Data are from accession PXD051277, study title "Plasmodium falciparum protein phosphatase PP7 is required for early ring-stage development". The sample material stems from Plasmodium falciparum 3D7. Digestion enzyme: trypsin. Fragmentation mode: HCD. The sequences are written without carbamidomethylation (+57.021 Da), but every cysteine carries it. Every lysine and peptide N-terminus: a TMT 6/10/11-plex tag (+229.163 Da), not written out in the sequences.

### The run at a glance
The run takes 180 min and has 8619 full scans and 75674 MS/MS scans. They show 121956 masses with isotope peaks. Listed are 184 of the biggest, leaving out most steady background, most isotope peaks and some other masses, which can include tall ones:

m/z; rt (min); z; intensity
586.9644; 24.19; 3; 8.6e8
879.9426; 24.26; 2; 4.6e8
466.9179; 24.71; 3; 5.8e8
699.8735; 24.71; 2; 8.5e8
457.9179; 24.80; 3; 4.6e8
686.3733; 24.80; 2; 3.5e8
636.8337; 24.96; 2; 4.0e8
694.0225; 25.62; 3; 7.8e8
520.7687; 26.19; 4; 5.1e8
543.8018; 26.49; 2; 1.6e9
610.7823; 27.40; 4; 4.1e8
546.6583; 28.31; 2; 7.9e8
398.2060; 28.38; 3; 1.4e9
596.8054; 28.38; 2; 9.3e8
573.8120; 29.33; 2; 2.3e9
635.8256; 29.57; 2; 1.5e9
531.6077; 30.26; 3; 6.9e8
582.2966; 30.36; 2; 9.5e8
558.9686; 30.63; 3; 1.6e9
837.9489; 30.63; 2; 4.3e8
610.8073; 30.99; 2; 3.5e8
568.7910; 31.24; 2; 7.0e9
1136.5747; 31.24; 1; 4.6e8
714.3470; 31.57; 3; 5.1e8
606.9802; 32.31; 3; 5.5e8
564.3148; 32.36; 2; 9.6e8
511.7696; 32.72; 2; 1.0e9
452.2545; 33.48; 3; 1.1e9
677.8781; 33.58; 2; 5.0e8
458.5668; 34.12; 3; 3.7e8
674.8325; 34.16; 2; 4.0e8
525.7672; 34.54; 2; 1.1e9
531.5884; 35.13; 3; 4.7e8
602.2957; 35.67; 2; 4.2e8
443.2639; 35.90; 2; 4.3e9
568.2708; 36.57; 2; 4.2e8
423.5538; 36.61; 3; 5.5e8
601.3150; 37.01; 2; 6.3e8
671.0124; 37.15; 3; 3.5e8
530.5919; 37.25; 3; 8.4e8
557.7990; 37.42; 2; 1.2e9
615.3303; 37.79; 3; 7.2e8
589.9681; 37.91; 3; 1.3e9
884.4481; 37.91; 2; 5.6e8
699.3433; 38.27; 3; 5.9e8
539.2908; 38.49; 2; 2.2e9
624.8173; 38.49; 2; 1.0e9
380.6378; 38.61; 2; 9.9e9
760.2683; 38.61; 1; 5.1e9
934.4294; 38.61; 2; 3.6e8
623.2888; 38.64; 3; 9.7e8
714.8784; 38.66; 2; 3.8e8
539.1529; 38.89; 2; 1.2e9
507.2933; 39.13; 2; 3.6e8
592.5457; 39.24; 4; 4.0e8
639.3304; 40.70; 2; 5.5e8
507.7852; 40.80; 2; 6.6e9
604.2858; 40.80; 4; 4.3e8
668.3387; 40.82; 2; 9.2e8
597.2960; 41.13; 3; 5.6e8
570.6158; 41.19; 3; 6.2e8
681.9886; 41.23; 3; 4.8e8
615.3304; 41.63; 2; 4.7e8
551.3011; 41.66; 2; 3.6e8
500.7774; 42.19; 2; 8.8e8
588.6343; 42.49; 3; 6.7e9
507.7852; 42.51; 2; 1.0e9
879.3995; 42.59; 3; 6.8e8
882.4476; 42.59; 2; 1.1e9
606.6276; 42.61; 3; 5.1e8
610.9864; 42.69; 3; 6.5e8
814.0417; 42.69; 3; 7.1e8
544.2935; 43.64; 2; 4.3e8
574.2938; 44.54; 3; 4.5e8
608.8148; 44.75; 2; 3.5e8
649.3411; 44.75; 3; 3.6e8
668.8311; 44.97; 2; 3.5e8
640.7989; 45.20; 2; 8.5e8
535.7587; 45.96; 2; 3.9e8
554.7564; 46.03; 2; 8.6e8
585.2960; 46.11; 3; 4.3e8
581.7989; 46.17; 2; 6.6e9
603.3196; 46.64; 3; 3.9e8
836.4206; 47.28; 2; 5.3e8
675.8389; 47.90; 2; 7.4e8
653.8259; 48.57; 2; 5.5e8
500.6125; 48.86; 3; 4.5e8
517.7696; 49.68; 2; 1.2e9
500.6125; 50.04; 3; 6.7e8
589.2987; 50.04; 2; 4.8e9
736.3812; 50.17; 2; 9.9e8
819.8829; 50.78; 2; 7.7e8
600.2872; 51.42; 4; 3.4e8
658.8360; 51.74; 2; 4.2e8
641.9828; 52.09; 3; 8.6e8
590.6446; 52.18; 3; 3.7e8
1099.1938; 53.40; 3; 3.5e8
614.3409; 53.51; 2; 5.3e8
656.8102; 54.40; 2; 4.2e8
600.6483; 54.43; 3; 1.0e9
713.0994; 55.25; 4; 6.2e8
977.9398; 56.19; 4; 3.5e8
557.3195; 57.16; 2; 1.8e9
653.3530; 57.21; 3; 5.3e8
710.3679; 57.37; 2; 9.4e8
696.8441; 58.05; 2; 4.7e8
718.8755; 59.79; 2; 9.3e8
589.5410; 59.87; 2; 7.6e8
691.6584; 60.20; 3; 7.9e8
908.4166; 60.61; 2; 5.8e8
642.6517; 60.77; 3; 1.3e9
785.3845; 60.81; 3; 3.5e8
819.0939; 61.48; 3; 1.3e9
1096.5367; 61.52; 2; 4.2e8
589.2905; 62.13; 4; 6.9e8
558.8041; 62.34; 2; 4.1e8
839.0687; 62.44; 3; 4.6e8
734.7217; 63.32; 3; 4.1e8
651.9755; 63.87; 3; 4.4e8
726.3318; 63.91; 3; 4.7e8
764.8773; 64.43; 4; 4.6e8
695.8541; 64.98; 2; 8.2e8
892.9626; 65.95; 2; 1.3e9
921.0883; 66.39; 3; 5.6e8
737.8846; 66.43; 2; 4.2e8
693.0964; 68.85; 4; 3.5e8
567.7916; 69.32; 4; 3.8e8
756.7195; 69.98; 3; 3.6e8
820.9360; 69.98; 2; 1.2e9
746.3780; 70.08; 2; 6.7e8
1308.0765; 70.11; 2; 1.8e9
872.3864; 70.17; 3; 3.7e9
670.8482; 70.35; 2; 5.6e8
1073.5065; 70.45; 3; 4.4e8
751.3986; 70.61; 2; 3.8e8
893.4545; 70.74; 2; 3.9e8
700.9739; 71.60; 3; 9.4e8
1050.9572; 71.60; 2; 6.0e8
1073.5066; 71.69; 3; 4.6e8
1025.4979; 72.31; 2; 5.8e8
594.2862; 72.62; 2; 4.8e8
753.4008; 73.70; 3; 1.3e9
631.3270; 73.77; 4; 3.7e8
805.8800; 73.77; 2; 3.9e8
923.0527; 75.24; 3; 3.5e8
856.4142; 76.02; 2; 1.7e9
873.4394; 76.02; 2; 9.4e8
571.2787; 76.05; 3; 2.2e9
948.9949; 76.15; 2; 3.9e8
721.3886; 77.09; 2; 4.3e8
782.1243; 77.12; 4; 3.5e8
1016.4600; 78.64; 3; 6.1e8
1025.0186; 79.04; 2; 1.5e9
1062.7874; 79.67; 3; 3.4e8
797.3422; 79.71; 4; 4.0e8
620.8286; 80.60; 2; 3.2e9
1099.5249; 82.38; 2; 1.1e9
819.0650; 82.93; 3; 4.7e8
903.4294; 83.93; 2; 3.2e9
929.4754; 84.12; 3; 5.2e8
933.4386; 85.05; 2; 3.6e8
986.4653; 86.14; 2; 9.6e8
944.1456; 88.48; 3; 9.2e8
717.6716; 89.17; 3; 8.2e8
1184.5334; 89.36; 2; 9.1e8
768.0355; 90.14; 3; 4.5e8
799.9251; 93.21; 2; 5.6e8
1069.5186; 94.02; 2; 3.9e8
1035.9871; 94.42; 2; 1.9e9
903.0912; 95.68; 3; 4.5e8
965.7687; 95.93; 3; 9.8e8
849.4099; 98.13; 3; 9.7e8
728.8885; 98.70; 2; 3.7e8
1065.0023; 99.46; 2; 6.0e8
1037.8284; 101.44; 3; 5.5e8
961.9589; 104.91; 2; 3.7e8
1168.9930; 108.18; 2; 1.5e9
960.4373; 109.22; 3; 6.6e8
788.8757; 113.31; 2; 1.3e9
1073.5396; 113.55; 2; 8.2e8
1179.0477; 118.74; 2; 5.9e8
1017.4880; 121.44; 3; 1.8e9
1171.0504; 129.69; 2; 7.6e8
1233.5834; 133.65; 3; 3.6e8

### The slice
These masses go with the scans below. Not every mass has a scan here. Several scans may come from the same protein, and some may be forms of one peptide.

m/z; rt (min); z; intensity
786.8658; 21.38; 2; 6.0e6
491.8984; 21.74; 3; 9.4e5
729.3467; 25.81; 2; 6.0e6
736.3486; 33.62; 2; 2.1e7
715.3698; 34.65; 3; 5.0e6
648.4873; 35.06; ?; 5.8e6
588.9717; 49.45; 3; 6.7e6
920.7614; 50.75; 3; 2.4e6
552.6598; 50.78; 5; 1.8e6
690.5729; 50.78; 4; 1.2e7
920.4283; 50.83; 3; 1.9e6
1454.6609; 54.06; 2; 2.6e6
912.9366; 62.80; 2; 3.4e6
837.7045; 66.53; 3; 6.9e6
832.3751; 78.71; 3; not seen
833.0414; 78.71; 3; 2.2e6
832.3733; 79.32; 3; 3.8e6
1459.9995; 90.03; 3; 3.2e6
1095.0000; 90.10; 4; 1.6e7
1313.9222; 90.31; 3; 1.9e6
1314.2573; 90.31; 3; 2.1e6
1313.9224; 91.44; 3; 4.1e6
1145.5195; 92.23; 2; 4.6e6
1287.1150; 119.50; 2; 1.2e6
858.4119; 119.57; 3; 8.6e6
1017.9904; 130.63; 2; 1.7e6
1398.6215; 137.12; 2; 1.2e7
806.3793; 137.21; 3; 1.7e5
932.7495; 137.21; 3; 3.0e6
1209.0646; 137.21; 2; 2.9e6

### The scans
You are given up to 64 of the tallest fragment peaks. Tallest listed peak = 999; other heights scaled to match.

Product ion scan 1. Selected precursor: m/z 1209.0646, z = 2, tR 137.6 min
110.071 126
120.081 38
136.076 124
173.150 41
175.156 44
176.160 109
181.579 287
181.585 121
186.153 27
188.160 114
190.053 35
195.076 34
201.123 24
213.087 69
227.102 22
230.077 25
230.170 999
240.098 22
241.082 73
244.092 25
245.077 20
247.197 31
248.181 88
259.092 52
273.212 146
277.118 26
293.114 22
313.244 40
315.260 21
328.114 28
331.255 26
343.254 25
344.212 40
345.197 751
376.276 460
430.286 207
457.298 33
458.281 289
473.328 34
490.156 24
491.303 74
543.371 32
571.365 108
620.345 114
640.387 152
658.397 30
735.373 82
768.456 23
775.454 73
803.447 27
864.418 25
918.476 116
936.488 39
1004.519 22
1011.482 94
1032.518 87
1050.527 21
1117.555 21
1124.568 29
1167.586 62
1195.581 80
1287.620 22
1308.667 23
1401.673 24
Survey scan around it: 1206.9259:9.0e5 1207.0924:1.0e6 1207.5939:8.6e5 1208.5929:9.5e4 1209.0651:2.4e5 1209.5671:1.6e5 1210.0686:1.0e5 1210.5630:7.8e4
Suggested sequence: DIIS(ph)YDNYIFEDEDK, 99%
Assigned peaks: 120.081 Imm-F | 136.076 Imm-Y | 230.077 DN internal | 230.170 cleaved tag | 245.077 ED internal | 277.118 FE internal | 345.197 b1 | 376.276 y1 | 430.286 a2 | 458.281 b2 | 491.303 y2 | 543.371 a3 | 571.365 b3 | 620.345 y3 | 640.387 b4-H3PO4 | 735.373 y4 | 803.447 b5-H3PO4 | 864.418 y5 | 918.476 b6-H3PO4 | 1011.482 y6 | 1032.518 b7-H3PO4 | 1124.568 y7 | 1195.581 b8-H3PO4 | 1287.620 y8 | 1308.667 b9-H3PO4 | 1401.673 y9

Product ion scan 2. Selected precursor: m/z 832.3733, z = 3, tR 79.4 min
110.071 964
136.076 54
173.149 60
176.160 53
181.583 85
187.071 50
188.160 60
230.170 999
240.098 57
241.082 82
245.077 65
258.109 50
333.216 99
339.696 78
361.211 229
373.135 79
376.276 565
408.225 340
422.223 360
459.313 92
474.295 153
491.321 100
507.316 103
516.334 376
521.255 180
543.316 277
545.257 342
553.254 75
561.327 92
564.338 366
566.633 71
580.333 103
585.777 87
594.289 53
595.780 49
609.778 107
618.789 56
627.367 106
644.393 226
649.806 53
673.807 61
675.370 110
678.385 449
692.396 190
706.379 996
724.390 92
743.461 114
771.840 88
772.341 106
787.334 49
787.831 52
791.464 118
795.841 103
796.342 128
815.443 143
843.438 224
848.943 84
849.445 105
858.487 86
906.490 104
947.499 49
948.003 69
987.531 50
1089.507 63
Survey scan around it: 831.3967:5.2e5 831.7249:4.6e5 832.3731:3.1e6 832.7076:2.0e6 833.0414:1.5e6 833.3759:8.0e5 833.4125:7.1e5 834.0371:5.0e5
Suggested sequence: MLS(ph)YHM(ox)DEQEDVQGMK, 99%
Assigned peaks: 110.071 Imm-H | 136.076 Imm-Y | 230.170 cleaved tag | 240.098 EQ-H2O internal | 245.077 DE internal | 258.109 EQ internal | 333.216 a1 | 361.211 b1 | 373.135 DEQ internal | 376.276 y1 | 422.223 b5-H3PO4++ | 474.295 b2 | 507.316 y2 | 543.316 b3-H3PO4 | 553.254 b7-H3PO4++ | 564.338 y3 | 675.370 y4-NH3 | 692.396 y4 | 706.379 b4-H3PO4 | 791.464 y5 | 843.438 b5-H3PO4 | 906.490 y6

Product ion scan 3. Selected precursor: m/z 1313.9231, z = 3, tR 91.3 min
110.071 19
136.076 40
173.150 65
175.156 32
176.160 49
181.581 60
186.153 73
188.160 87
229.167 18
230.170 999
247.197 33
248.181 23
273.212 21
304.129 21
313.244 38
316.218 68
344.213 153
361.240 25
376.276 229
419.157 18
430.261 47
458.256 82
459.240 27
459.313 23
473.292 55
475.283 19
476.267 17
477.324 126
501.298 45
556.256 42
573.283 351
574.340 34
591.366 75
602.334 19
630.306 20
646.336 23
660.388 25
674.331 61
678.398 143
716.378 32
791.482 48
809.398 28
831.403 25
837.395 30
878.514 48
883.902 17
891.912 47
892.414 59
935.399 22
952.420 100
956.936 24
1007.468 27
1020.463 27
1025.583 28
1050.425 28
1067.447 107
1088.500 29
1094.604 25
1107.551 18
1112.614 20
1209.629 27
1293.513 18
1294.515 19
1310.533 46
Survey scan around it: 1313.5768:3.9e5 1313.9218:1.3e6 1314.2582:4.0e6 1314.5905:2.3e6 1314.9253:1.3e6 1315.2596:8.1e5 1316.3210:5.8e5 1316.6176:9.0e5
Suggested sequence: NNDTYDDQDKDEQY(ph)VDTDDSFSLSNTK, 35% or NNDTYDDQDKDEQYVDT(ph)DDSFSLSNTK, 35% or NNDTYDDQDKDEQYVDTDDS(ph)FSLSNTK, 25%
Too few site-determining ions to place the modification firmly.
Assigned peaks (top candidate): 136.076 Imm-Y | 230.170 cleaved tag | 316.218 a1 | 344.213 b1 | 376.276 y1 | 430.261 a2 | 458.256 b2 | 459.313 y2-H2O | 473.292 DK internal | 477.324 y2 | 556.256 b3-NH3 | 573.283 b3 | 574.340 y3-NH3 | 591.366 y3 | 602.334 KDE internal | 646.336 a4 | 660.388 y4-H2O | 674.331 b4 | 678.398 y4 | 716.378 DQDK internal | 791.482 y5 | 809.398 a5 | 837.395 b5 | 878.514 y6 | 891.912 b11++ | 892.414 b11++ isotope | 935.399 b6-NH3 | 952.420 b6 | 1020.463 b13++ | 1025.583 y7 | 1050.425 b7-NH3 | 1067.447 b7 | 1094.604 y8-H2O | 1112.614 y8 | 1209.629 y9-H2O | 1293.513 b9-NH3 | 1294.515 b9-NH3 isotope | 1310.533 b9

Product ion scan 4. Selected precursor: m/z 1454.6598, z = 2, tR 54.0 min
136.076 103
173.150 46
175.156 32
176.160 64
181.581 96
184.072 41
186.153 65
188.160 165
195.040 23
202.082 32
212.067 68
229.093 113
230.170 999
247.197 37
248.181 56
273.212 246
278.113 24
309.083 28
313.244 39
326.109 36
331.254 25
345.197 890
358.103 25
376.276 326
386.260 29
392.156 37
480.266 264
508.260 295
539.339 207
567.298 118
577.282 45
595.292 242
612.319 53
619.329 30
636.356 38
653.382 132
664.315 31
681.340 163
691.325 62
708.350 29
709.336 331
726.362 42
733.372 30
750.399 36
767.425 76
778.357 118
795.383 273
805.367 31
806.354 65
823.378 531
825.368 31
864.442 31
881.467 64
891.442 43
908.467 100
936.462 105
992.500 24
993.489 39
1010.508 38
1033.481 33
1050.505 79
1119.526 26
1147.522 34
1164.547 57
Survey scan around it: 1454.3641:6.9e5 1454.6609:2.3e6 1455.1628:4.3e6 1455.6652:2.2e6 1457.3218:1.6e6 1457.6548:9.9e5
Suggested sequence: DYSNNINNYNNNNDENNNYK, 99%
Assigned peaks: 136.076 Imm-Y | 184.072 SN-H2O internal | 202.082 SN internal | 229.093 NN internal | 230.170 cleaved tag | 278.113 NY internal | 345.197 b1 | 376.276 y1 | 392.156 NNY internal | 480.266 a2 | 508.260 b2 | 539.339 y2 | 567.298 a3 | 577.282 b3-H2O | 595.292 b3 | 636.356 y3-NH3 | 653.382 y3 | 681.340 a4 | 691.325 b4-H2O | 709.336 b4 | 750.399 y4-NH3 | 767.425 y4 | 795.383 a5 | 805.367 b5-H2O | 806.354 b5-NH3 | 823.378 b5 | 864.442 y5-NH3 | 881.467 y5 | 908.467 a6 | 936.462 b6 | 992.500 y6-H2O | 993.489 y6-NH3 | 1010.508 y6 | 1033.481 b7-NH3 | 1050.505 b7 | 1147.522 b8-NH3 | 1164.547 b8

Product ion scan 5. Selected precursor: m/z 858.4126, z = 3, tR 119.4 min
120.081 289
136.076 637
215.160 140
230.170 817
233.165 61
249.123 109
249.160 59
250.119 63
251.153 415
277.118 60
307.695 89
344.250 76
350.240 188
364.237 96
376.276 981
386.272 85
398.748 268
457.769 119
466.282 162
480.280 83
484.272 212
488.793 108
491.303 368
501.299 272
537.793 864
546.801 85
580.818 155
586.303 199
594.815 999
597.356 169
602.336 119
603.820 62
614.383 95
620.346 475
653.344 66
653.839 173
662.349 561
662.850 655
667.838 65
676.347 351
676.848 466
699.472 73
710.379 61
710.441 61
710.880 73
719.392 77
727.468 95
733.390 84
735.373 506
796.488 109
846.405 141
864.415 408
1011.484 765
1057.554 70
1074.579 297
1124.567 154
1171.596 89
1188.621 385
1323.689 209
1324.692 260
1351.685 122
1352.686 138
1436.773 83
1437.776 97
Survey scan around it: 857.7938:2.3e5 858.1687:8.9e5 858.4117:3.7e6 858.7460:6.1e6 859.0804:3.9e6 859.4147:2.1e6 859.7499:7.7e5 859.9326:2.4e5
Against scan 1, the neutral mass is about 156.10 Da heavier. Shared peaks include scan 1's y1, y2, y3, y4, y5, y6 and y7. Moved by the same mass: scan 1's b1 to 501.299 (b2 here), b2 to 614.383 (b3 here), b3 to 727.468 (b4 here).
Suggested sequence: RDIIS(ph)YDNYIFEDEDK, 99%
Assigned peaks: 120.081 Imm-F | 136.076 Imm-Y | 230.170 cleaved tag | 249.123 FE-CO internal | 251.153 b2++ | 277.118 FE internal | 307.695 b3++ | 364.237 b4++ | 376.276 y1 | 386.272 b1 | 398.748 b5-H3PO4++ | 480.280 b6-H3PO4++ | 484.272 b2-NH3 | 491.303 y2 | 501.299 b2 | 537.793 b7-H3PO4++ | 594.815 b8-H3PO4++ | 597.356 b3-NH3 | 602.336 y3-H2O | 614.383 b3 | 620.346 y3 | 676.347 b9-H3PO4++ | 676.848 b9-H3PO4++ isotope | 699.472 a4 | 710.441 b4-NH3 | 727.468 b4 | 735.373 y4 | 796.488 b5-H3PO4 | 846.405 y5-H2O | 864.415 y5 | 1011.484 y6 | 1074.579 b7-H3PO4 | 1124.567 y7 | 1188.621 b8-H3PO4 | 1351.685 b9-H3PO4 | 1352.686 b9-H3PO4 isotope

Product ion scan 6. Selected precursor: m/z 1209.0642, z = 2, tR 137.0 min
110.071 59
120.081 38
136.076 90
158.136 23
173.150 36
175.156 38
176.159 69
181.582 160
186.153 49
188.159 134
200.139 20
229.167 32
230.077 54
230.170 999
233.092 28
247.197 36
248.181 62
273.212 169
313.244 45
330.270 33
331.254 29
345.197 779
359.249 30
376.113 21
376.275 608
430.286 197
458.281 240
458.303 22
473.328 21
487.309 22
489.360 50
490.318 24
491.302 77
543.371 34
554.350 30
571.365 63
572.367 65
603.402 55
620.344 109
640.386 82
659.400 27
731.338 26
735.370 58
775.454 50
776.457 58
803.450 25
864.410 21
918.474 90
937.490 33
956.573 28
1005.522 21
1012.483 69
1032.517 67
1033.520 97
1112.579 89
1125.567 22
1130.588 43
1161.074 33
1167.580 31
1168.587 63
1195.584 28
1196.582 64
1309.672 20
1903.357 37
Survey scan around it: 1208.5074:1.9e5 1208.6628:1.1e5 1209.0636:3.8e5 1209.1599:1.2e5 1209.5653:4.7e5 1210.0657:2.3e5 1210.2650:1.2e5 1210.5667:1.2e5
The same precursor as scan 1. The peaks in common include scan 1's b1, b2, b3, y1, y2, y3, y4 and y5.
Suggested sequence: DIIS(ph)YDNYIFEDEDK, 99%
Assigned peaks: 120.081 Imm-F | 136.076 Imm-Y | 230.077 DN internal | 230.170 cleaved tag | 345.197 b1 | 359.249 y1-NH3 | 376.275 y1 | 430.286 a2 | 458.281 b2 | 491.302 y2 | 543.371 a3 | 571.365 b3 | 620.344 y3 | 640.386 b4-H3PO4 | 735.370 y4 | 803.450 b5-H3PO4 | 864.410 y5 | 918.474 b6-H3PO4 | 1032.517 b7-H3PO4 | 1195.584 b8-H3PO4

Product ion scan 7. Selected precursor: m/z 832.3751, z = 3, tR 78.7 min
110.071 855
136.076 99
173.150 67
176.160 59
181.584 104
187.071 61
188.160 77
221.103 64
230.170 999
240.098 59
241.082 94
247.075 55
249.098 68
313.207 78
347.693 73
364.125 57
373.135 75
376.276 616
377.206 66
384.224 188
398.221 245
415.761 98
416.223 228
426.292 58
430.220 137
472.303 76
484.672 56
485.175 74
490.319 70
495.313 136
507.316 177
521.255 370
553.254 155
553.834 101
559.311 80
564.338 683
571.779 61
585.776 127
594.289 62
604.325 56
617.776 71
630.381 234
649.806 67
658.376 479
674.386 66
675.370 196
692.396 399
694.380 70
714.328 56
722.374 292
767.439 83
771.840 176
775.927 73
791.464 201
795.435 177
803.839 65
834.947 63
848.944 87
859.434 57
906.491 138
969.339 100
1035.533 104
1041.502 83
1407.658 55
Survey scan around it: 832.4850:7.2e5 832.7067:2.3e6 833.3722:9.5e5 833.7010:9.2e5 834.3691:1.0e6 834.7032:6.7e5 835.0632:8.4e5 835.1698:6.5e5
The same precursor as scan 2. A modification may sit on another residue here, which would move the fragments between the two sites. The peaks in common include scan 2's y1, y2, y3, y4, y5 and y6.
Suggested sequence: M(ox)LS(ph)YHMDEQEDVQGMK, 99%
Assigned peaks: 110.071 Imm-H | 136.076 Imm-Y | 230.170 cleaved tag | 247.075 MD internal | 373.135 DEQ internal | 376.276 y1 | 377.206 b1 | 426.292 b2-CH4SO | 430.220 b5-H3PO4++ | 507.316 y2 | 553.254 b7-H3PO4++ | 559.311 b3-H3PO4 | 564.338 y3 | 617.776 b8-H3PO4++ | 674.386 y4-H2O | 675.370 y4-NH3 | 692.396 y4 | 722.374 b4-H3PO4 | 791.464 y5 | 803.839 b11-H3PO4++ | 859.434 b5-H3PO4 | 906.491 y6 | 1035.533 y7 | 1407.658 y10

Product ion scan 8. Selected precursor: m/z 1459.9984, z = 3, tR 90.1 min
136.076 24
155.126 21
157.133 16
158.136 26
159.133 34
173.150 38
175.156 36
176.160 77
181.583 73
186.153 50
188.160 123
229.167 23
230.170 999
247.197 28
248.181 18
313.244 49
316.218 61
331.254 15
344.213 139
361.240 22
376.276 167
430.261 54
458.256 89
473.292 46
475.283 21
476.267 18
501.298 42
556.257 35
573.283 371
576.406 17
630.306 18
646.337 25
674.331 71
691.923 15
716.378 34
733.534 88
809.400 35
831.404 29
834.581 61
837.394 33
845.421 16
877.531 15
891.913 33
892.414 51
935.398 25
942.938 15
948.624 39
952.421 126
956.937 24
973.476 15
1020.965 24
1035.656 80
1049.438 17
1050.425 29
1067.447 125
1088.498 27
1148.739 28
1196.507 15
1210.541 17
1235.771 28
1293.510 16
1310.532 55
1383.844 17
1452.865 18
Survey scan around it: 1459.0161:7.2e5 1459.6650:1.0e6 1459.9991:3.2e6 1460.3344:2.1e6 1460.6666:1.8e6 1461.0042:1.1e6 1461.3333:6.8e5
Suggested sequence: NNDTYDDQDKDEQYVDT(ph)DDS(ph)FSLSNTKK isolated at M+1, 35% or NNDTYDDQDKDEQY(ph)VDT(ph)DDSFSLSNTKK isolated at M+1, 30% or NNDTYDDQDKDEQY(ph)VDTDDS(ph)FSLSNTKK isolated at M+1, 30%
Too few site-determining ions to place the modification firmly.
Assigned peaks (top candidate): 136.076 Imm-Y | 230.170 cleaved tag | 316.218 a1 | 344.213 b1 | 376.276 y1 | 430.261 a2 | 458.256 b2 | 473.292 DK internal | 556.257 b3-NH3 | 573.283 b3 | 646.337 a4 | 674.331 b4 | 691.923 y8++ | 716.378 DQDK internal | 733.534 y2 | 809.400 a5 | 834.581 y3 | 837.394 b5 | 891.913 b11++ | 892.414 b11++ isotope | 935.398 b6-NH3 | 948.624 y4 | 952.421 b6 | 1035.656 y5 | 1049.438 b7-H2O | 1050.425 b7-NH3 | 1067.447 b7 | 1148.739 y6 | 1235.771 y7 | 1293.510 b9-NH3 | 1310.532 b9

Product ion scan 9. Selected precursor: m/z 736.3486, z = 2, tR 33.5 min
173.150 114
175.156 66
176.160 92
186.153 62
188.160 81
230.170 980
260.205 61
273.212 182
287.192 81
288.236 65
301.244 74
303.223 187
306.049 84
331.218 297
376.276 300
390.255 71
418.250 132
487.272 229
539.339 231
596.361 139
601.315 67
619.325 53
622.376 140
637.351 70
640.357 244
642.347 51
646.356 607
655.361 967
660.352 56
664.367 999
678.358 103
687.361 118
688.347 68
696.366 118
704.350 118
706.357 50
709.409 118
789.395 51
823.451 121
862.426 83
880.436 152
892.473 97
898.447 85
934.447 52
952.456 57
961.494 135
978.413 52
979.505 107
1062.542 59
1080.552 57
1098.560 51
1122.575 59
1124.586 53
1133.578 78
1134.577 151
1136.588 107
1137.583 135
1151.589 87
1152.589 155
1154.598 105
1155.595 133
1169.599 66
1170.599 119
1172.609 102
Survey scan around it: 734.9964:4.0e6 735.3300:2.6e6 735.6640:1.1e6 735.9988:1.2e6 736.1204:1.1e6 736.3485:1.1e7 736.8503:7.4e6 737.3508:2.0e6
Suggested sequence: TSSNS(ph)M(ox)YK, 70% or TSS(ph)NSM(ox)YK, 20% or TSSNSM(ox)Y(ph)K, 10%
Too few site-determining ions to place the modification firmly.
Assigned peaks (top candidate): 230.170 cleaved tag | 303.223 a1 | 331.218 b1 | 376.276 y1 | 390.255 a2 | 418.250 b2 | 487.272 b3-H2O | 539.339 y2 | 601.315 b4-H2O | 619.325 b4 | 622.376 y3-CH4SO | 687.361 precursor-H3PO4++ | 688.347 b5-H3PO4 | 704.350 precursor-CH4SO++

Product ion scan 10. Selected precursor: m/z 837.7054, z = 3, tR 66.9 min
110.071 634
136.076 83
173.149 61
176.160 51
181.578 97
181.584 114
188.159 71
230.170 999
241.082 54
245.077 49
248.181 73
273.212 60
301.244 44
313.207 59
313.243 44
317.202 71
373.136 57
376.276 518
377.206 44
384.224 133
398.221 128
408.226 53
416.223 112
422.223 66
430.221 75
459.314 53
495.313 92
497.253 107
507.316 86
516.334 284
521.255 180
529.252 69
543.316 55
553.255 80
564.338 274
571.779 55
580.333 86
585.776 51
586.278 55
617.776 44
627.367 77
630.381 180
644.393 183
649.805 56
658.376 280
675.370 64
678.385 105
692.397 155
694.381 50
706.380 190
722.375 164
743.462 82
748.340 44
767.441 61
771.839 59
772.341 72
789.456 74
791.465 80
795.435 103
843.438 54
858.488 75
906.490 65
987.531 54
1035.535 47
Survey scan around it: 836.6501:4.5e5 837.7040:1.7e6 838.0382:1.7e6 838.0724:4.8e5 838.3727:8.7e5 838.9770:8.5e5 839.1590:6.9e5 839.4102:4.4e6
Against scan 7, this peptide measures about 15.99 Da heavier. Shared peaks include scan 7's b1, y1, y2, y3, y4, y5, y6 and y7.
Suggested sequence: M(ox)LS(ph)YHM(ox)DEQEDVQGMK, 98%
Assigned peaks: 110.071 Imm-H | 136.076 Imm-Y | 230.170 cleaved tag | 373.136 DEQ internal | 376.276 y1 | 377.206 b1 | 430.221 b5-H3PO4++ | 507.316 y2 | 564.338 y3 | 675.370 y4-NH3 | 692.397 y4 | 722.375 b4-H3PO4 | 791.465 y5 | 906.490 y6 | 1035.535 y7

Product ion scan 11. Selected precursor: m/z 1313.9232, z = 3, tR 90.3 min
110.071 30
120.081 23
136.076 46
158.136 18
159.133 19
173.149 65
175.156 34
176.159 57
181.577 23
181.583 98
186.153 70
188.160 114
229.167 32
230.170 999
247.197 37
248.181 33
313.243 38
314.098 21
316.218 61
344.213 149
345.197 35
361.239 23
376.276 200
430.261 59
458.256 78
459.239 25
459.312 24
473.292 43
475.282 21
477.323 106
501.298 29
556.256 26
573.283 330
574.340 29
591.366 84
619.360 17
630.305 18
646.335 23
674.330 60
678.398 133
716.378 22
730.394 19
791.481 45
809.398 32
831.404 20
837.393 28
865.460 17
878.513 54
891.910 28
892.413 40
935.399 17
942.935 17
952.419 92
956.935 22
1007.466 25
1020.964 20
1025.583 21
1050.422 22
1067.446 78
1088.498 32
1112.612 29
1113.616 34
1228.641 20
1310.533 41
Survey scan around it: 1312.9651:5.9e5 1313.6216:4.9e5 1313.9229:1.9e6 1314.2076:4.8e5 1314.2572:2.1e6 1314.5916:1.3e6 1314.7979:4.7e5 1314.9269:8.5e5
Suggested sequence: NNDTYDDQDKDEQY(ph)VDTDDSFSLSNTK, 55% or NNDTYDDQDKDEQYVDT(ph)DDSFSLSNTK, 40%
Too few site-determining ions to place the modification firmly.
Assigned peaks (top candidate): 120.081 Imm-F | 136.076 Imm-Y | 230.170 cleaved tag | 316.218 a1 | 344.213 b1 | 376.276 y1 | 430.261 a2 | 458.256 b2 | 459.312 y2-H2O | 473.292 DK internal | 477.323 y2 | 556.256 b3-NH3 | 573.283 b3 | 574.340 y3-NH3 | 591.366 y3 | 646.335 a4 | 674.330 b4 | 678.398 y4 | 716.378 DQDK internal | 730.394 KDEQ internal | 791.481 y5 | 809.398 a5 | 837.393 b5 | 878.513 y6 | 891.910 b11++ | 892.413 b11++ isotope | 935.399 b6-NH3 | 952.419 b6 | 1025.583 y7 | 1050.422 b7-NH3 | 1067.446 b7 | 1112.612 y8 | 1113.616 y8 isotope | 1310.533 b9

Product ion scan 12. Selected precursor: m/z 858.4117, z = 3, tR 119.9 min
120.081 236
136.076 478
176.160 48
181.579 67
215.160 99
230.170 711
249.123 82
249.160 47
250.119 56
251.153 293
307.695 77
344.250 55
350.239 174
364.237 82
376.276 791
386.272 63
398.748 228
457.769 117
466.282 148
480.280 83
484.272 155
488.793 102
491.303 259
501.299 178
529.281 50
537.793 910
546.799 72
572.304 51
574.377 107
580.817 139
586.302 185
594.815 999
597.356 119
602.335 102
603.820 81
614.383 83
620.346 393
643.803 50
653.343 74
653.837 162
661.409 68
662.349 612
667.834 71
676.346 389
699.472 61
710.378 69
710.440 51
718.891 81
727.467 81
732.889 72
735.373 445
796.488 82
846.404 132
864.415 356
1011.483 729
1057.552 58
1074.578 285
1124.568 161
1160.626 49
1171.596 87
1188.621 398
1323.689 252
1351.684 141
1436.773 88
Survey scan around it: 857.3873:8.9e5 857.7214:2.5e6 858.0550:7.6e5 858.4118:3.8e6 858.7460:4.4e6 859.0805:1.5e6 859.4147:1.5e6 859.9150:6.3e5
Same precursor as scan 5. The peaks in common include scan 5's b4++, y1, y2, y3, y4, y5, y6 and y7.
Suggested sequence: RDIIS(ph)YDNYIFEDEDK, 99%
Assigned peaks: 120.081 Imm-F | 136.076 Imm-Y | 230.170 cleaved tag | 251.153 b2++ | 307.695 b3++ | 364.237 b4++ | 376.276 y1 | 386.272 b1 | 398.748 b5-H3PO4++ | 480.280 b6-H3PO4++ | 484.272 b2-NH3 | 491.303 y2 | 501.299 b2 | 537.793 b7-H3PO4++ | 594.815 b8-H3PO4++ | 597.356 b3-NH3 | 602.335 y3-H2O | 614.383 b3 | 620.346 y3 | 643.803 b8++ | 676.346 b9-H3PO4++ | 699.472 a4 | 710.440 b4-NH3 | 727.467 b4 | 732.889 b10-H3PO4++ | 735.373 y4 | 796.488 b5-H3PO4 | 846.404 y5-H2O | 864.415 y5 | 1011.483 y6 | 1074.578 b7-H3PO4 | 1124.568 y7 | 1188.621 b8-H3PO4 | 1351.684 b9-H3PO4

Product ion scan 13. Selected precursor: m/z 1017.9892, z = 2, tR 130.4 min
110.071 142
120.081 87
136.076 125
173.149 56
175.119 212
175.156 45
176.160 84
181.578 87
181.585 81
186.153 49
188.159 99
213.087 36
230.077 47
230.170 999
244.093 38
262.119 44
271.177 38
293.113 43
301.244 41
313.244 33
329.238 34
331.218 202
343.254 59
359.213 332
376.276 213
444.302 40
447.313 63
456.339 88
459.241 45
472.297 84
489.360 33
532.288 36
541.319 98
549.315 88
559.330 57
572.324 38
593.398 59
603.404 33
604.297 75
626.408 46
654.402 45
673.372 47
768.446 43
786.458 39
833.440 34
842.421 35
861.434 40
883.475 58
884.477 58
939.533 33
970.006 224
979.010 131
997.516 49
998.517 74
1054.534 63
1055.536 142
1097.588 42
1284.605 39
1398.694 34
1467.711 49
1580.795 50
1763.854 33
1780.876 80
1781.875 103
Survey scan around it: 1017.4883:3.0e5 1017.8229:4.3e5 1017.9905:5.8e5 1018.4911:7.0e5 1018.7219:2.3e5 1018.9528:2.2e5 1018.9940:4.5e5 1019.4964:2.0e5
Suggested sequence: ELS(ph)INDNVYENFIR, 98%
Assigned peaks: 120.081 Imm-F | 136.076 Imm-Y | 175.119 y1 | 230.170 cleaved tag | 271.177 y2-NH3 | 331.218 a1 | 359.213 b1 | 444.302 a2 | 472.297 b2 | 532.288 y4-NH3 | 541.319 b3-H3PO4 | 549.315 y4 | 654.402 b4-H3PO4 | 768.446 b5-H3PO4 | 883.475 b6-H3PO4 | 884.477 b6-H3PO4 isotope | 997.516 b7-H3PO4 | 1054.534 y8

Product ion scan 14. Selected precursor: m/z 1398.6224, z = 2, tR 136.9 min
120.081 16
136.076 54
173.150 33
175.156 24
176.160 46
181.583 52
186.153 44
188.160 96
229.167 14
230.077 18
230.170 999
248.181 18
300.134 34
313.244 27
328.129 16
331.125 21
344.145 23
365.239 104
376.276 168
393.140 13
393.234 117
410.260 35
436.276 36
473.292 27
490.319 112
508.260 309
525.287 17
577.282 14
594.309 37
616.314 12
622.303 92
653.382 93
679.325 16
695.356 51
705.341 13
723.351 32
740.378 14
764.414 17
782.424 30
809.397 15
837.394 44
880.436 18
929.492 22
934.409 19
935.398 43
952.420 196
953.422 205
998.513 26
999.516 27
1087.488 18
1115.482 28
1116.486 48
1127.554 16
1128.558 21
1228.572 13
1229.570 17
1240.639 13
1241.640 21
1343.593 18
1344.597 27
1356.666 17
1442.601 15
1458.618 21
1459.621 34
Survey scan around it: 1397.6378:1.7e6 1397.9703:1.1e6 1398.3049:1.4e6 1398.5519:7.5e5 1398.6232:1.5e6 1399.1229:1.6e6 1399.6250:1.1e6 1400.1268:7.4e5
Suggested sequence: YDNTNDYLDDLES(ph)FEYNK, 99%
Assigned peaks: 120.081 Imm-F | 136.076 Imm-Y | 230.077 DN internal | 230.170 cleaved tag | 331.125 DNT internal | 344.145 LDD internal | 365.239 a1 | 376.276 y1 | 393.140 NDY internal | 393.234 b1 | 473.292 y2-NH3 | 490.319 y2 | 508.260 b2 | 594.309 a3 | 622.303 b3 | 653.382 y3 | 695.356 a4 | 705.341 b4-H2O | 723.351 b4 | 764.414 y4-H2O | 782.424 y4 | 809.397 a5 | 837.394 b5 | 929.492 y5 | 934.409 b6-H2O | 935.398 b6-NH3 | 952.420 b6 | 953.422 b6 isotope | 998.513 y6-H3PO4 | 999.516 y6-H3PO4 isotope | 1087.488 a7 | 1115.482 b7 | 1127.554 y7-H3PO4 | 1128.558 y7-H3PO4 isotope | 1228.572 b8 | 1229.570 b8 isotope | 1240.639 y8-H3PO4 | 1343.593 b9 | 1344.597 b9 isotope | 1458.618 b10 | 1459.621 b10 isotope

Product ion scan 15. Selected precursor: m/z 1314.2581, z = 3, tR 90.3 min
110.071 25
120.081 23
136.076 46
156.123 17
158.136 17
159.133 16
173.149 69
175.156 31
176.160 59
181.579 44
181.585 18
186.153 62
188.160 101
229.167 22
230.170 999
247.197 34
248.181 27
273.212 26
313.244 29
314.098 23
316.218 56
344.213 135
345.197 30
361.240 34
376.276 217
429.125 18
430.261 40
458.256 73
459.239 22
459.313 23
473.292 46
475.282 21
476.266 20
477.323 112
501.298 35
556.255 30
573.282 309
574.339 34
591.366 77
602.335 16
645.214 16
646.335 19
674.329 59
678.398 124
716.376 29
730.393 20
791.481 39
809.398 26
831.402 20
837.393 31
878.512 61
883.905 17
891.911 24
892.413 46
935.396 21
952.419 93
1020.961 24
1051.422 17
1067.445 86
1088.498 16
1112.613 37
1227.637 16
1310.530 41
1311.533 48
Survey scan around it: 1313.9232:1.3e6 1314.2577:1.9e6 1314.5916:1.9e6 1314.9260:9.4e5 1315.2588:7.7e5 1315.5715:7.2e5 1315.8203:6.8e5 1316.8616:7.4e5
Suggested sequence: NNDTYDDQDKDEQY(ph)VDTDDSFSLSNTK isolated at M+1, 55% or NNDTYDDQDKDEQYVDT(ph)DDSFSLSNTK isolated at M+1, 40%
Too few site-determining ions to place the modification firmly.
Assigned peaks (top candidate): 120.081 Imm-F | 136.076 Imm-Y | 230.170 cleaved tag | 316.218 a1 | 344.213 b1 | 376.276 y1 | 430.261 a2 | 458.256 b2 | 459.313 y2-H2O | 473.292 DK internal | 477.323 y2 | 556.255 b3-NH3 | 573.282 b3 | 574.339 y3-NH3 | 591.366 y3 | 602.335 KDE internal | 646.335 a4 | 674.329 b4 | 678.398 y4 | 716.376 DQDK internal | 730.393 KDEQ internal | 791.481 y5 | 809.398 a5 | 837.393 b5 | 878.512 y6 | 891.911 b11++ | 892.413 b11++ isotope | 935.396 b6-NH3 | 952.419 b6 | 1067.445 b7 | 1112.613 y8 | 1227.637 y9 | 1310.530 b9 | 1311.533 b9 isotope

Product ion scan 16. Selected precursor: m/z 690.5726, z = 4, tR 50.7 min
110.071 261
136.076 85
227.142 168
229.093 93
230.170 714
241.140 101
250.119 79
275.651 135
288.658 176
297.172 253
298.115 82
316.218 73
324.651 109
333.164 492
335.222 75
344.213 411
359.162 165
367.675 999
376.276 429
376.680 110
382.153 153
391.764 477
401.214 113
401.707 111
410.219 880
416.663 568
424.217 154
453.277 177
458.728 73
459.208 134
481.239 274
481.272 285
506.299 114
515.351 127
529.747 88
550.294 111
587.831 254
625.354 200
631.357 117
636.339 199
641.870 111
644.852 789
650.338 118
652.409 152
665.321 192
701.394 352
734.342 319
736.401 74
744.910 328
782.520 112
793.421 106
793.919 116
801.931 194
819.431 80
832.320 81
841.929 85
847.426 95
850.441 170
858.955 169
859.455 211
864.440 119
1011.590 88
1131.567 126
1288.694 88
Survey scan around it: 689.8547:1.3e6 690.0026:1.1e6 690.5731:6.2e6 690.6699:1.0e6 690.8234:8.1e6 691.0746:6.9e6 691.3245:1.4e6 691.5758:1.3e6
Suggested sequence: NHS(ph)DS(ph)INNSINYNDIHRK, 99%
Assigned peaks: 110.071 Imm-H | 136.076 Imm-Y | 229.093 NN internal | 230.170 cleaved tag | 241.140 b2++ | 275.651 b3-H3PO4++ | 316.218 a1 | 333.164 b4-H3PO4++ | 335.222 y3++ | 344.213 b1 | 376.276 y1 | 382.153 b4++ | 391.764 y4++ | 416.663 b5-H3PO4++ | 453.277 a2 | 481.272 b2 | 506.299 y6++ | 515.351 y2-NH3 | 550.294 b3-H3PO4 | 587.831 y7++ | 636.339 y8-NH3++ | 644.852 y8++ | 652.409 y3-NH3 | 665.321 b4-H3PO4 | 701.394 y9++ | 736.401 y10-NH3++ | 744.910 y10++ | 782.520 y4 | 793.421 y11-NH3++ | 793.919 y11-NH3++ isotope | 801.931 y11++ | 832.320 b5-H3PO4 | 850.441 y12-NH3++ | 858.955 y12++ | 859.455 y12++ isotope | 1011.590 y6 | 1288.694 y8

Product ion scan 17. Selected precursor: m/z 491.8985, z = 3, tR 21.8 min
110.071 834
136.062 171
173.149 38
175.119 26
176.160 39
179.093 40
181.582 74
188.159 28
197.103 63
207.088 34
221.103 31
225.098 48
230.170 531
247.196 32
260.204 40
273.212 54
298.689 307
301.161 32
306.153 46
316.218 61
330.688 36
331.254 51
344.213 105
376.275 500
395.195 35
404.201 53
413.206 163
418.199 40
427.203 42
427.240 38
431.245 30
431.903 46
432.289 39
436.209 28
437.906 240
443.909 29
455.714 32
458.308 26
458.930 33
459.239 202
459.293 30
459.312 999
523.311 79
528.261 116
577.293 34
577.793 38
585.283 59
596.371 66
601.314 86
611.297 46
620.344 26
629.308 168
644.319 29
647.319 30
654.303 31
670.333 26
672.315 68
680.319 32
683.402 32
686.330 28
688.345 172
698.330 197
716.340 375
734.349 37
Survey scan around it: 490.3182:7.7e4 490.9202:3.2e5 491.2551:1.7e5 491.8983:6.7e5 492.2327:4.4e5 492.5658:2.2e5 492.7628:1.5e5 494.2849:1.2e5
Suggested sequence: NDSTS(ph)HM(ox)K, 50% or NDS(ph)TSHM(ox)K, 40% or NDST(ph)SHM(ox)K, 5%
Too few site-determining ions to place the modification firmly.
Assigned peaks (top candidate): 110.071 Imm-H | 230.170 cleaved tag | 298.689 y3-CH4SO++ | 316.218 a1 | 330.688 y3++ | 344.213 b1 | 376.275 y1 | 427.203 b6-H3PO4++ | 431.245 a2 | 459.239 b2 | 459.312 y2-CH4SO | 523.311 y2 | 528.261 b3-H2O | 596.371 y3-CH4SO | 629.308 b4-H2O | 647.319 b4 | 716.340 b5-H3PO4

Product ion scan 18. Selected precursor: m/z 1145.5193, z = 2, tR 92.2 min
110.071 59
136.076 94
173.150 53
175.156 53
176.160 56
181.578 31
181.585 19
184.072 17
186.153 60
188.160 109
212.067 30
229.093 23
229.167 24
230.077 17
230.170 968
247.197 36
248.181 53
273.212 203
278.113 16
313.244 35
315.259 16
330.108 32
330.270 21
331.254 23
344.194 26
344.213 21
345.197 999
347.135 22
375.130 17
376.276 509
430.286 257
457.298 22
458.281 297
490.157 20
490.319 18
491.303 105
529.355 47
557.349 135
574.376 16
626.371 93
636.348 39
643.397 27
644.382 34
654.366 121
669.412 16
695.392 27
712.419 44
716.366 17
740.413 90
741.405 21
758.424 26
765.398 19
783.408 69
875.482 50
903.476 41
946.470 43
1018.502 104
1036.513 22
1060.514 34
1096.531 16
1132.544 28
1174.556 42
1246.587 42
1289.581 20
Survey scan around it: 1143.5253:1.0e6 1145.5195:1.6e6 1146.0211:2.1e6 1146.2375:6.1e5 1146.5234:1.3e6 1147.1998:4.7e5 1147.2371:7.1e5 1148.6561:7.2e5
Suggested sequence: DIVS(ph)NYDNNYEYDK, 99%
Assigned peaks: 136.076 Imm-Y | 229.093 NN internal | 230.077 DN internal | 230.170 cleaved tag | 278.113 NY internal | 345.197 b1 | 376.276 y1 | 430.286 a2 | 458.281 b2 | 491.303 y2 | 529.355 a3 | 557.349 b3 | 626.371 b4-H3PO4 | 654.366 y3 | 740.413 b5-H3PO4 | 765.398 y4-H2O | 783.408 y4 | 903.476 b6-H3PO4 | 946.470 y5 | 1018.502 b7-H3PO4 | 1060.514 y6 | 1096.531 precursor-H3PO4++ | 1132.544 b8-H3PO4 | 1174.556 y7 | 1246.587 b9-H3PO4 | 1289.581 y8

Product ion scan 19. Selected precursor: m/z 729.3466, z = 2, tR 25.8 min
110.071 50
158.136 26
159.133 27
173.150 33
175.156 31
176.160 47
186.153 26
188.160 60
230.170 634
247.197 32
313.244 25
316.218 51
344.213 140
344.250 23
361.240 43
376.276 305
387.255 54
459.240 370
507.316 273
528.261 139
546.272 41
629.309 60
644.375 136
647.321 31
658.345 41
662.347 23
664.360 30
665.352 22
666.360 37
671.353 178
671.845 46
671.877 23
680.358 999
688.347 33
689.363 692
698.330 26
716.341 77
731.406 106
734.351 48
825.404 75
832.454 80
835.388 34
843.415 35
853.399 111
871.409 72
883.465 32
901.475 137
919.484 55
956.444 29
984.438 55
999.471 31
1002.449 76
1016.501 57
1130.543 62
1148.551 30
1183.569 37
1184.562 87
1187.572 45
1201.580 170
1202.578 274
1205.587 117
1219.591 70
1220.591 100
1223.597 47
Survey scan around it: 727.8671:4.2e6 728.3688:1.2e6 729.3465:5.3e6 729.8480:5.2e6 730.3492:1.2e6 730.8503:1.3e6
Suggested sequence: NDS(ph)TSHMK, 75% or NDST(ph)SHMK, 15% or NDSTS(ph)HMK, 5%
Too few site-determining ions to place the modification firmly.
Assigned peaks (top candidate): 110.071 Imm-H | 230.170 cleaved tag | 316.218 a1 | 344.213 b1 | 376.276 y1 | 459.240 b2 | 507.316 y2 | 528.261 b3-H3PO4 | 629.309 b4-H3PO4 | 644.375 y3 | 680.358 precursor-H3PO4++ | 716.341 b5-H3PO4 | 731.406 y4 | 832.454 y5 | 853.399 b6-H3PO4 | 901.475 y6-H3PO4 | 984.438 b7-H3PO4 | 1016.501 y7-H3PO4

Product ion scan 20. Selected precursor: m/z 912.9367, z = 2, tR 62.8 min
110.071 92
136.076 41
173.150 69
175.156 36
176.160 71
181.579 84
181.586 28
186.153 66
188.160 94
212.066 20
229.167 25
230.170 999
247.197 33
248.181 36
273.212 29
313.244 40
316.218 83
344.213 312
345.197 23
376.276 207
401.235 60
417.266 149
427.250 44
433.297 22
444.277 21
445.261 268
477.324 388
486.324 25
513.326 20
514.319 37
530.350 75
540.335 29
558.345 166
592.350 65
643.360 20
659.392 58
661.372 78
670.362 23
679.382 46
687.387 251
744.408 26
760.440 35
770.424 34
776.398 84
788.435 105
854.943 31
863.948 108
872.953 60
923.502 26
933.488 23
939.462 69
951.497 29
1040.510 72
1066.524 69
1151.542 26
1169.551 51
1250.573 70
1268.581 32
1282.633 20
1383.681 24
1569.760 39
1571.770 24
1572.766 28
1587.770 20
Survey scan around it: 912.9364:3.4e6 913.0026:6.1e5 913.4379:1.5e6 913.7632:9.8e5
Suggested sequence: NTLETYDS(ph)DTK, 99%
Assigned peaks: 136.076 Imm-Y | 230.170 cleaved tag | 316.218 a1 | 344.213 b1 | 376.276 y1 | 417.266 a2 | 427.250 b2-H2O | 445.261 b2 | 477.324 y2 | 530.350 a3 | 540.335 b3-H2O | 558.345 b3 | 592.350 y3 | 659.392 a4 | 661.372 y4-H3PO4 | 670.362 b4-NH3 | 687.387 b4 | 760.440 a5 | 770.424 b5-H2O | 776.398 y5-H3PO4 | 788.435 b5 | 863.948 precursor-H3PO4++ | 923.502 a6 | 933.488 b6-H2O | 939.462 y6-H3PO4 | 951.497 b6 | 1040.510 y7-H3PO4 | 1066.524 b7 | 1169.551 y8-H3PO4 | 1250.573 b9-H3PO4 | 1282.633 y9-H3PO4 | 1383.681 y10-H3PO4

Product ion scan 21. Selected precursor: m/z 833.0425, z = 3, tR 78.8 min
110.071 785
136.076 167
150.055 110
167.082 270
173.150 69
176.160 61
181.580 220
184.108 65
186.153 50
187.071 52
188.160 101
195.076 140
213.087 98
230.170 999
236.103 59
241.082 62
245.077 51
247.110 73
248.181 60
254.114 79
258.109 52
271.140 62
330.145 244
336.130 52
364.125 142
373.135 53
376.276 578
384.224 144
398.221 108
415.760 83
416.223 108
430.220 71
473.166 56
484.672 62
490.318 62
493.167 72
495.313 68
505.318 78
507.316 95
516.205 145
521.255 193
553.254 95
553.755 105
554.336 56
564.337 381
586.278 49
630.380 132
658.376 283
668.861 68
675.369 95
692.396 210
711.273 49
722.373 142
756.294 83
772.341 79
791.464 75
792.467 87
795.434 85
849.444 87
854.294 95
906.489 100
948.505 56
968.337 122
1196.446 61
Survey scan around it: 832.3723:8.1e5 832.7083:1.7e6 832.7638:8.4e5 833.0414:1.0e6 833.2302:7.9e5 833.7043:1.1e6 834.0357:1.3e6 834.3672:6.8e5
Suggested sequence: M(ox)LS(ph)YHMDEQEDVQGMK isolated at M+2, 99%
Assigned peaks: 110.071 Imm-H | 136.076 Imm-Y | 230.170 cleaved tag | 373.135 DEQ internal | 376.276 y1 | 430.220 b5-H3PO4++ | 507.316 y2 | 553.254 b7-H3PO4++ | 553.755 b7-H3PO4++ isotope | 564.337 y3 | 675.369 y4-NH3 | 692.396 y4 | 722.373 b4-H3PO4 | 791.464 y5 | 792.467 y5 isotope | 906.489 y6

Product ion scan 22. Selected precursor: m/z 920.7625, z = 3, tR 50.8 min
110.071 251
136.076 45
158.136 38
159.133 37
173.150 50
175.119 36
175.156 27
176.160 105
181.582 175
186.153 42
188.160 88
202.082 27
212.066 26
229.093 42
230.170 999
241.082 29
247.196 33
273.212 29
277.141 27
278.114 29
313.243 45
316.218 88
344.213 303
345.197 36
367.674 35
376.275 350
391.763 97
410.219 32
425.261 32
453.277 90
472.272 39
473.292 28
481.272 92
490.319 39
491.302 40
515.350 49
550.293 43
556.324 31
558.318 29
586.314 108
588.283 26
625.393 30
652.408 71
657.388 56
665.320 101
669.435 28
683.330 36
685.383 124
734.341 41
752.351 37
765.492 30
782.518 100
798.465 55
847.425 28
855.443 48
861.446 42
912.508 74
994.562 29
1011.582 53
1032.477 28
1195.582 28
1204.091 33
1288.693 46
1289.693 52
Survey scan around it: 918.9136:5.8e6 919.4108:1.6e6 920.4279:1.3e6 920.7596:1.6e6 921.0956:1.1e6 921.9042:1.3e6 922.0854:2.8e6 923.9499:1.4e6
Suggested sequence: NHSDS(ph)INNS(ph)INYNDIHRK isolated at M+1, 65% or NHS(ph)DSINNS(ph)INYNDIHRK isolated at M+1, 25%
Too few site-determining ions to place the modification firmly.
Assigned peaks (top candidate): 110.071 Imm-H | 136.076 Imm-Y | 230.170 cleaved tag | 316.218 a1 | 344.213 b1 | 376.275 y1 | 391.763 y4++ | 453.277 a2 | 481.272 b2 | 515.350 y2-NH3 | 550.293 b3-H2O | 652.408 y3-NH3 | 665.320 b4-H2O | 669.435 y3 | 683.330 b4 | 752.351 b5-H3PO4 | 765.492 y4-NH3 | 782.518 y4 | 994.562 y6-NH3 | 1011.582 y6 | 1288.693 y8 | 1289.693 y8 isotope

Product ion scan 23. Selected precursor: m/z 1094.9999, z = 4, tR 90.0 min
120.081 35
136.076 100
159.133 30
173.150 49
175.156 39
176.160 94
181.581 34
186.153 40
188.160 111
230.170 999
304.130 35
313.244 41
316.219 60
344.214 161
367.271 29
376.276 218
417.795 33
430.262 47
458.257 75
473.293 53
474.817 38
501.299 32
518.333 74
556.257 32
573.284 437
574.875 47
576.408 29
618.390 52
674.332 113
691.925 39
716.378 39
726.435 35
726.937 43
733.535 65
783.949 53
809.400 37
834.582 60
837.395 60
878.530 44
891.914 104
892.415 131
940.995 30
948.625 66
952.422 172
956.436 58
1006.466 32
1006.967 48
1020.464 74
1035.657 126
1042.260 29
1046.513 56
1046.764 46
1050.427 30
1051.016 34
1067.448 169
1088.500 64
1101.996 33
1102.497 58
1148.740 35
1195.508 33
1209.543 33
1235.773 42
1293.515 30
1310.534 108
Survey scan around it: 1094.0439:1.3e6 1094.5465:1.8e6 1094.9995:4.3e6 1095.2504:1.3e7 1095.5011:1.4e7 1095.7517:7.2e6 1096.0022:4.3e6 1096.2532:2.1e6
Suggested sequence: NNDTYDDQDKDEQYVDT(ph)DDS(ph)FSLSNTKK, 85% or NNDTYDDQDKDEQY(ph)VDTDDS(ph)FSLSNTKK, 15%
Too few site-determining ions to place the modification firmly.
Assigned peaks (top candidate): 120.081 Imm-F | 136.076 Imm-Y | 230.170 cleaved tag | 316.219 a1 | 344.214 b1 | 367.271 y2++ | 376.276 y1 | 417.795 y3++ | 430.262 a2 | 458.257 b2 | 473.293 DK internal | 474.817 y4++ | 518.333 y5++ | 556.257 b3-NH3 | 573.284 b3 | 574.875 y6++ | 618.390 y7++ | 674.332 b4 | 691.925 y8++ | 716.378 DQDK internal | 726.435 y9-H3PO4++ | 726.937 y9-H3PO4++ isotope | 733.535 y2 | 783.949 y10-H3PO4++ | 809.400 a5 | 834.582 y3 | 837.395 b5 | 891.914 b11++ | 892.415 b11++ isotope | 948.625 y4 | 952.422 b6 | 956.436 b12++ | 1020.464 b13++ | 1035.657 y5 | 1050.427 b7-NH3 | 1067.448 b7 | 1101.996 b14++ | 1102.497 b14++ isotope | 1148.740 y6 | 1195.508 b8 | 1235.773 y7 | 1293.515 b9-NH3 | 1310.534 b9

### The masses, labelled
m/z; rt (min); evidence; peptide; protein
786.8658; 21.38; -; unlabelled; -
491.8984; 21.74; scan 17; NDSTS(ph)HM(ox)K (site uncertain); Ubiquitin carboxyl-terminal hydrolase 1, putative (Q8I296)
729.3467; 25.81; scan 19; NDS(ph)TSHMK (site uncertain); Ubiquitin carboxyl-terminal hydrolase 1, putative (Q8I296)
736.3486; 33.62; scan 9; TSSNS(ph)M(ox)YK (site uncertain); Ubiquitin carboxyl-terminal hydrolase 1, putative (Q8I296)
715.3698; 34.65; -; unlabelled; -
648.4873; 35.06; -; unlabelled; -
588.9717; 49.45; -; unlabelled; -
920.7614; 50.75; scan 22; NHSDS(ph)INNS(ph)INYNDIHRK isolated at M+1 (site uncertain); Ubiquitin carboxyl-terminal hydrolase 1, putative (Q8I296)
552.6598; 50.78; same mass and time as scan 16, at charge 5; NHS(ph)DS(ph)INNSINYNDIHRK; Ubiquitin carboxyl-terminal hydrolase 1, putative (Q8I296)
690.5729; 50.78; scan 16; NHS(ph)DS(ph)INNSINYNDIHRK; Ubiquitin carboxyl-terminal hydrolase 1, putative (Q8I296)
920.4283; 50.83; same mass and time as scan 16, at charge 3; NHS(ph)DS(ph)INNSINYNDIHRK; Ubiquitin carboxyl-terminal hydrolase 1, putative (Q8I296)
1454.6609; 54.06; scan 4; DYSNNINNYNNNNDENNNYK; Ubiquitin carboxyl-terminal hydrolase 1, putative (Q8I296)
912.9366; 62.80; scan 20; NTLETYDS(ph)DTK; Ubiquitin carboxyl-terminal hydrolase 1, putative (Q8I296)
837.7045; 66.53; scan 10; M(ox)LS(ph)YHM(ox)DEQEDVQGMK; Ubiquitin carboxyl-terminal hydrolase 1, putative (Q8I296)
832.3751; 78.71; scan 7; M(ox)LS(ph)YHMDEQEDVQGMK; Ubiquitin carboxyl-terminal hydrolase 1, putative (Q8I296)
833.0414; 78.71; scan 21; M(ox)LS(ph)YHMDEQEDVQGMK isolated at M+2; Ubiquitin carboxyl-terminal hydrolase 1, putative (Q8I296)
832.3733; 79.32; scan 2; MLS(ph)YHM(ox)DEQEDVQGMK; Ubiquitin carboxyl-terminal hydrolase 1, putative (Q8I296)
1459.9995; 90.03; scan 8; NNDTYDDQDKDEQYVDT(ph)DDS(ph)FSLSNTKK isolated at M+1 (site uncertain); Ubiquitin carboxyl-terminal hydrolase 1, putative (Q8I296)
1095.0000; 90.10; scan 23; NNDTYDDQDKDEQYVDT(ph)DDS(ph)FSLSNTKK (site uncertain); Ubiquitin carboxyl-terminal hydrolase 1, putative (Q8I296)
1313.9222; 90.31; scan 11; NNDTYDDQDKDEQY(ph)VDTDDSFSLSNTK (site uncertain); Ubiquitin carboxyl-terminal hydrolase 1, putative (Q8I296)
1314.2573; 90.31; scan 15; NNDTYDDQDKDEQY(ph)VDTDDSFSLSNTK isolated at M+1 (site uncertain); Ubiquitin carboxyl-terminal hydrolase 1, putative (Q8I296)
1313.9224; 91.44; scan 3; NNDTYDDQDKDEQY(ph)VDTDDSFSLSNTK (site uncertain); Ubiquitin carboxyl-terminal hydrolase 1, putative (Q8I296)
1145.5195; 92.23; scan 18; DIVS(ph)NYDNNYEYDK; Ubiquitin carboxyl-terminal hydrolase 1, putative (Q8I296)
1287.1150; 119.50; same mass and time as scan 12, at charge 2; RDIIS(ph)YDNYIFEDEDK; Ubiquitin carboxyl-terminal hydrolase 1, putative (Q8I296)
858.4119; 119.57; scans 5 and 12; RDIIS(ph)YDNYIFEDEDK; Ubiquitin carboxyl-terminal hydrolase 1, putative (Q8I296)
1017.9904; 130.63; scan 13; ELS(ph)INDNVYENFIR; Ubiquitin carboxyl-terminal hydrolase 1, putative (Q8I296)
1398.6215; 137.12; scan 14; YDNTNDYLDDLES(ph)FEYNK; Ubiquitin carboxyl-terminal hydrolase 1, putative (Q8I296)
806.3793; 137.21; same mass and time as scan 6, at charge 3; DIIS(ph)YDNYIFEDEDK; Ubiquitin carboxyl-terminal hydrolase 1, putative (Q8I296)
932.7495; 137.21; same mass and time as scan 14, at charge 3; YDNTNDYLDDLES(ph)FEYNK; Ubiquitin carboxyl-terminal hydrolase 1, putative (Q8I296)
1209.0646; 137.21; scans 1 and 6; DIIS(ph)YDNYIFEDEDK; Ubiquitin carboxyl-terminal hydrolase 1, putative (Q8I296)

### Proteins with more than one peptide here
- Scans 1, 2, 3, 4, 5, 6, 7, 8, 9, 10, 11, 12, 13, 14, 15, 16, 17, 18, 19, 20, 21, 22 and 23: 13 peptides of Ubiquitin carboxyl-terminal hydrolase 1, putative (PF3D7_0104300, Q8I296). These scans cover residues 100-127, 132-147, 157-164, 223-240, 274-284, 426-443, 578-619, 659-672 and 728-743 of its 3499 residues.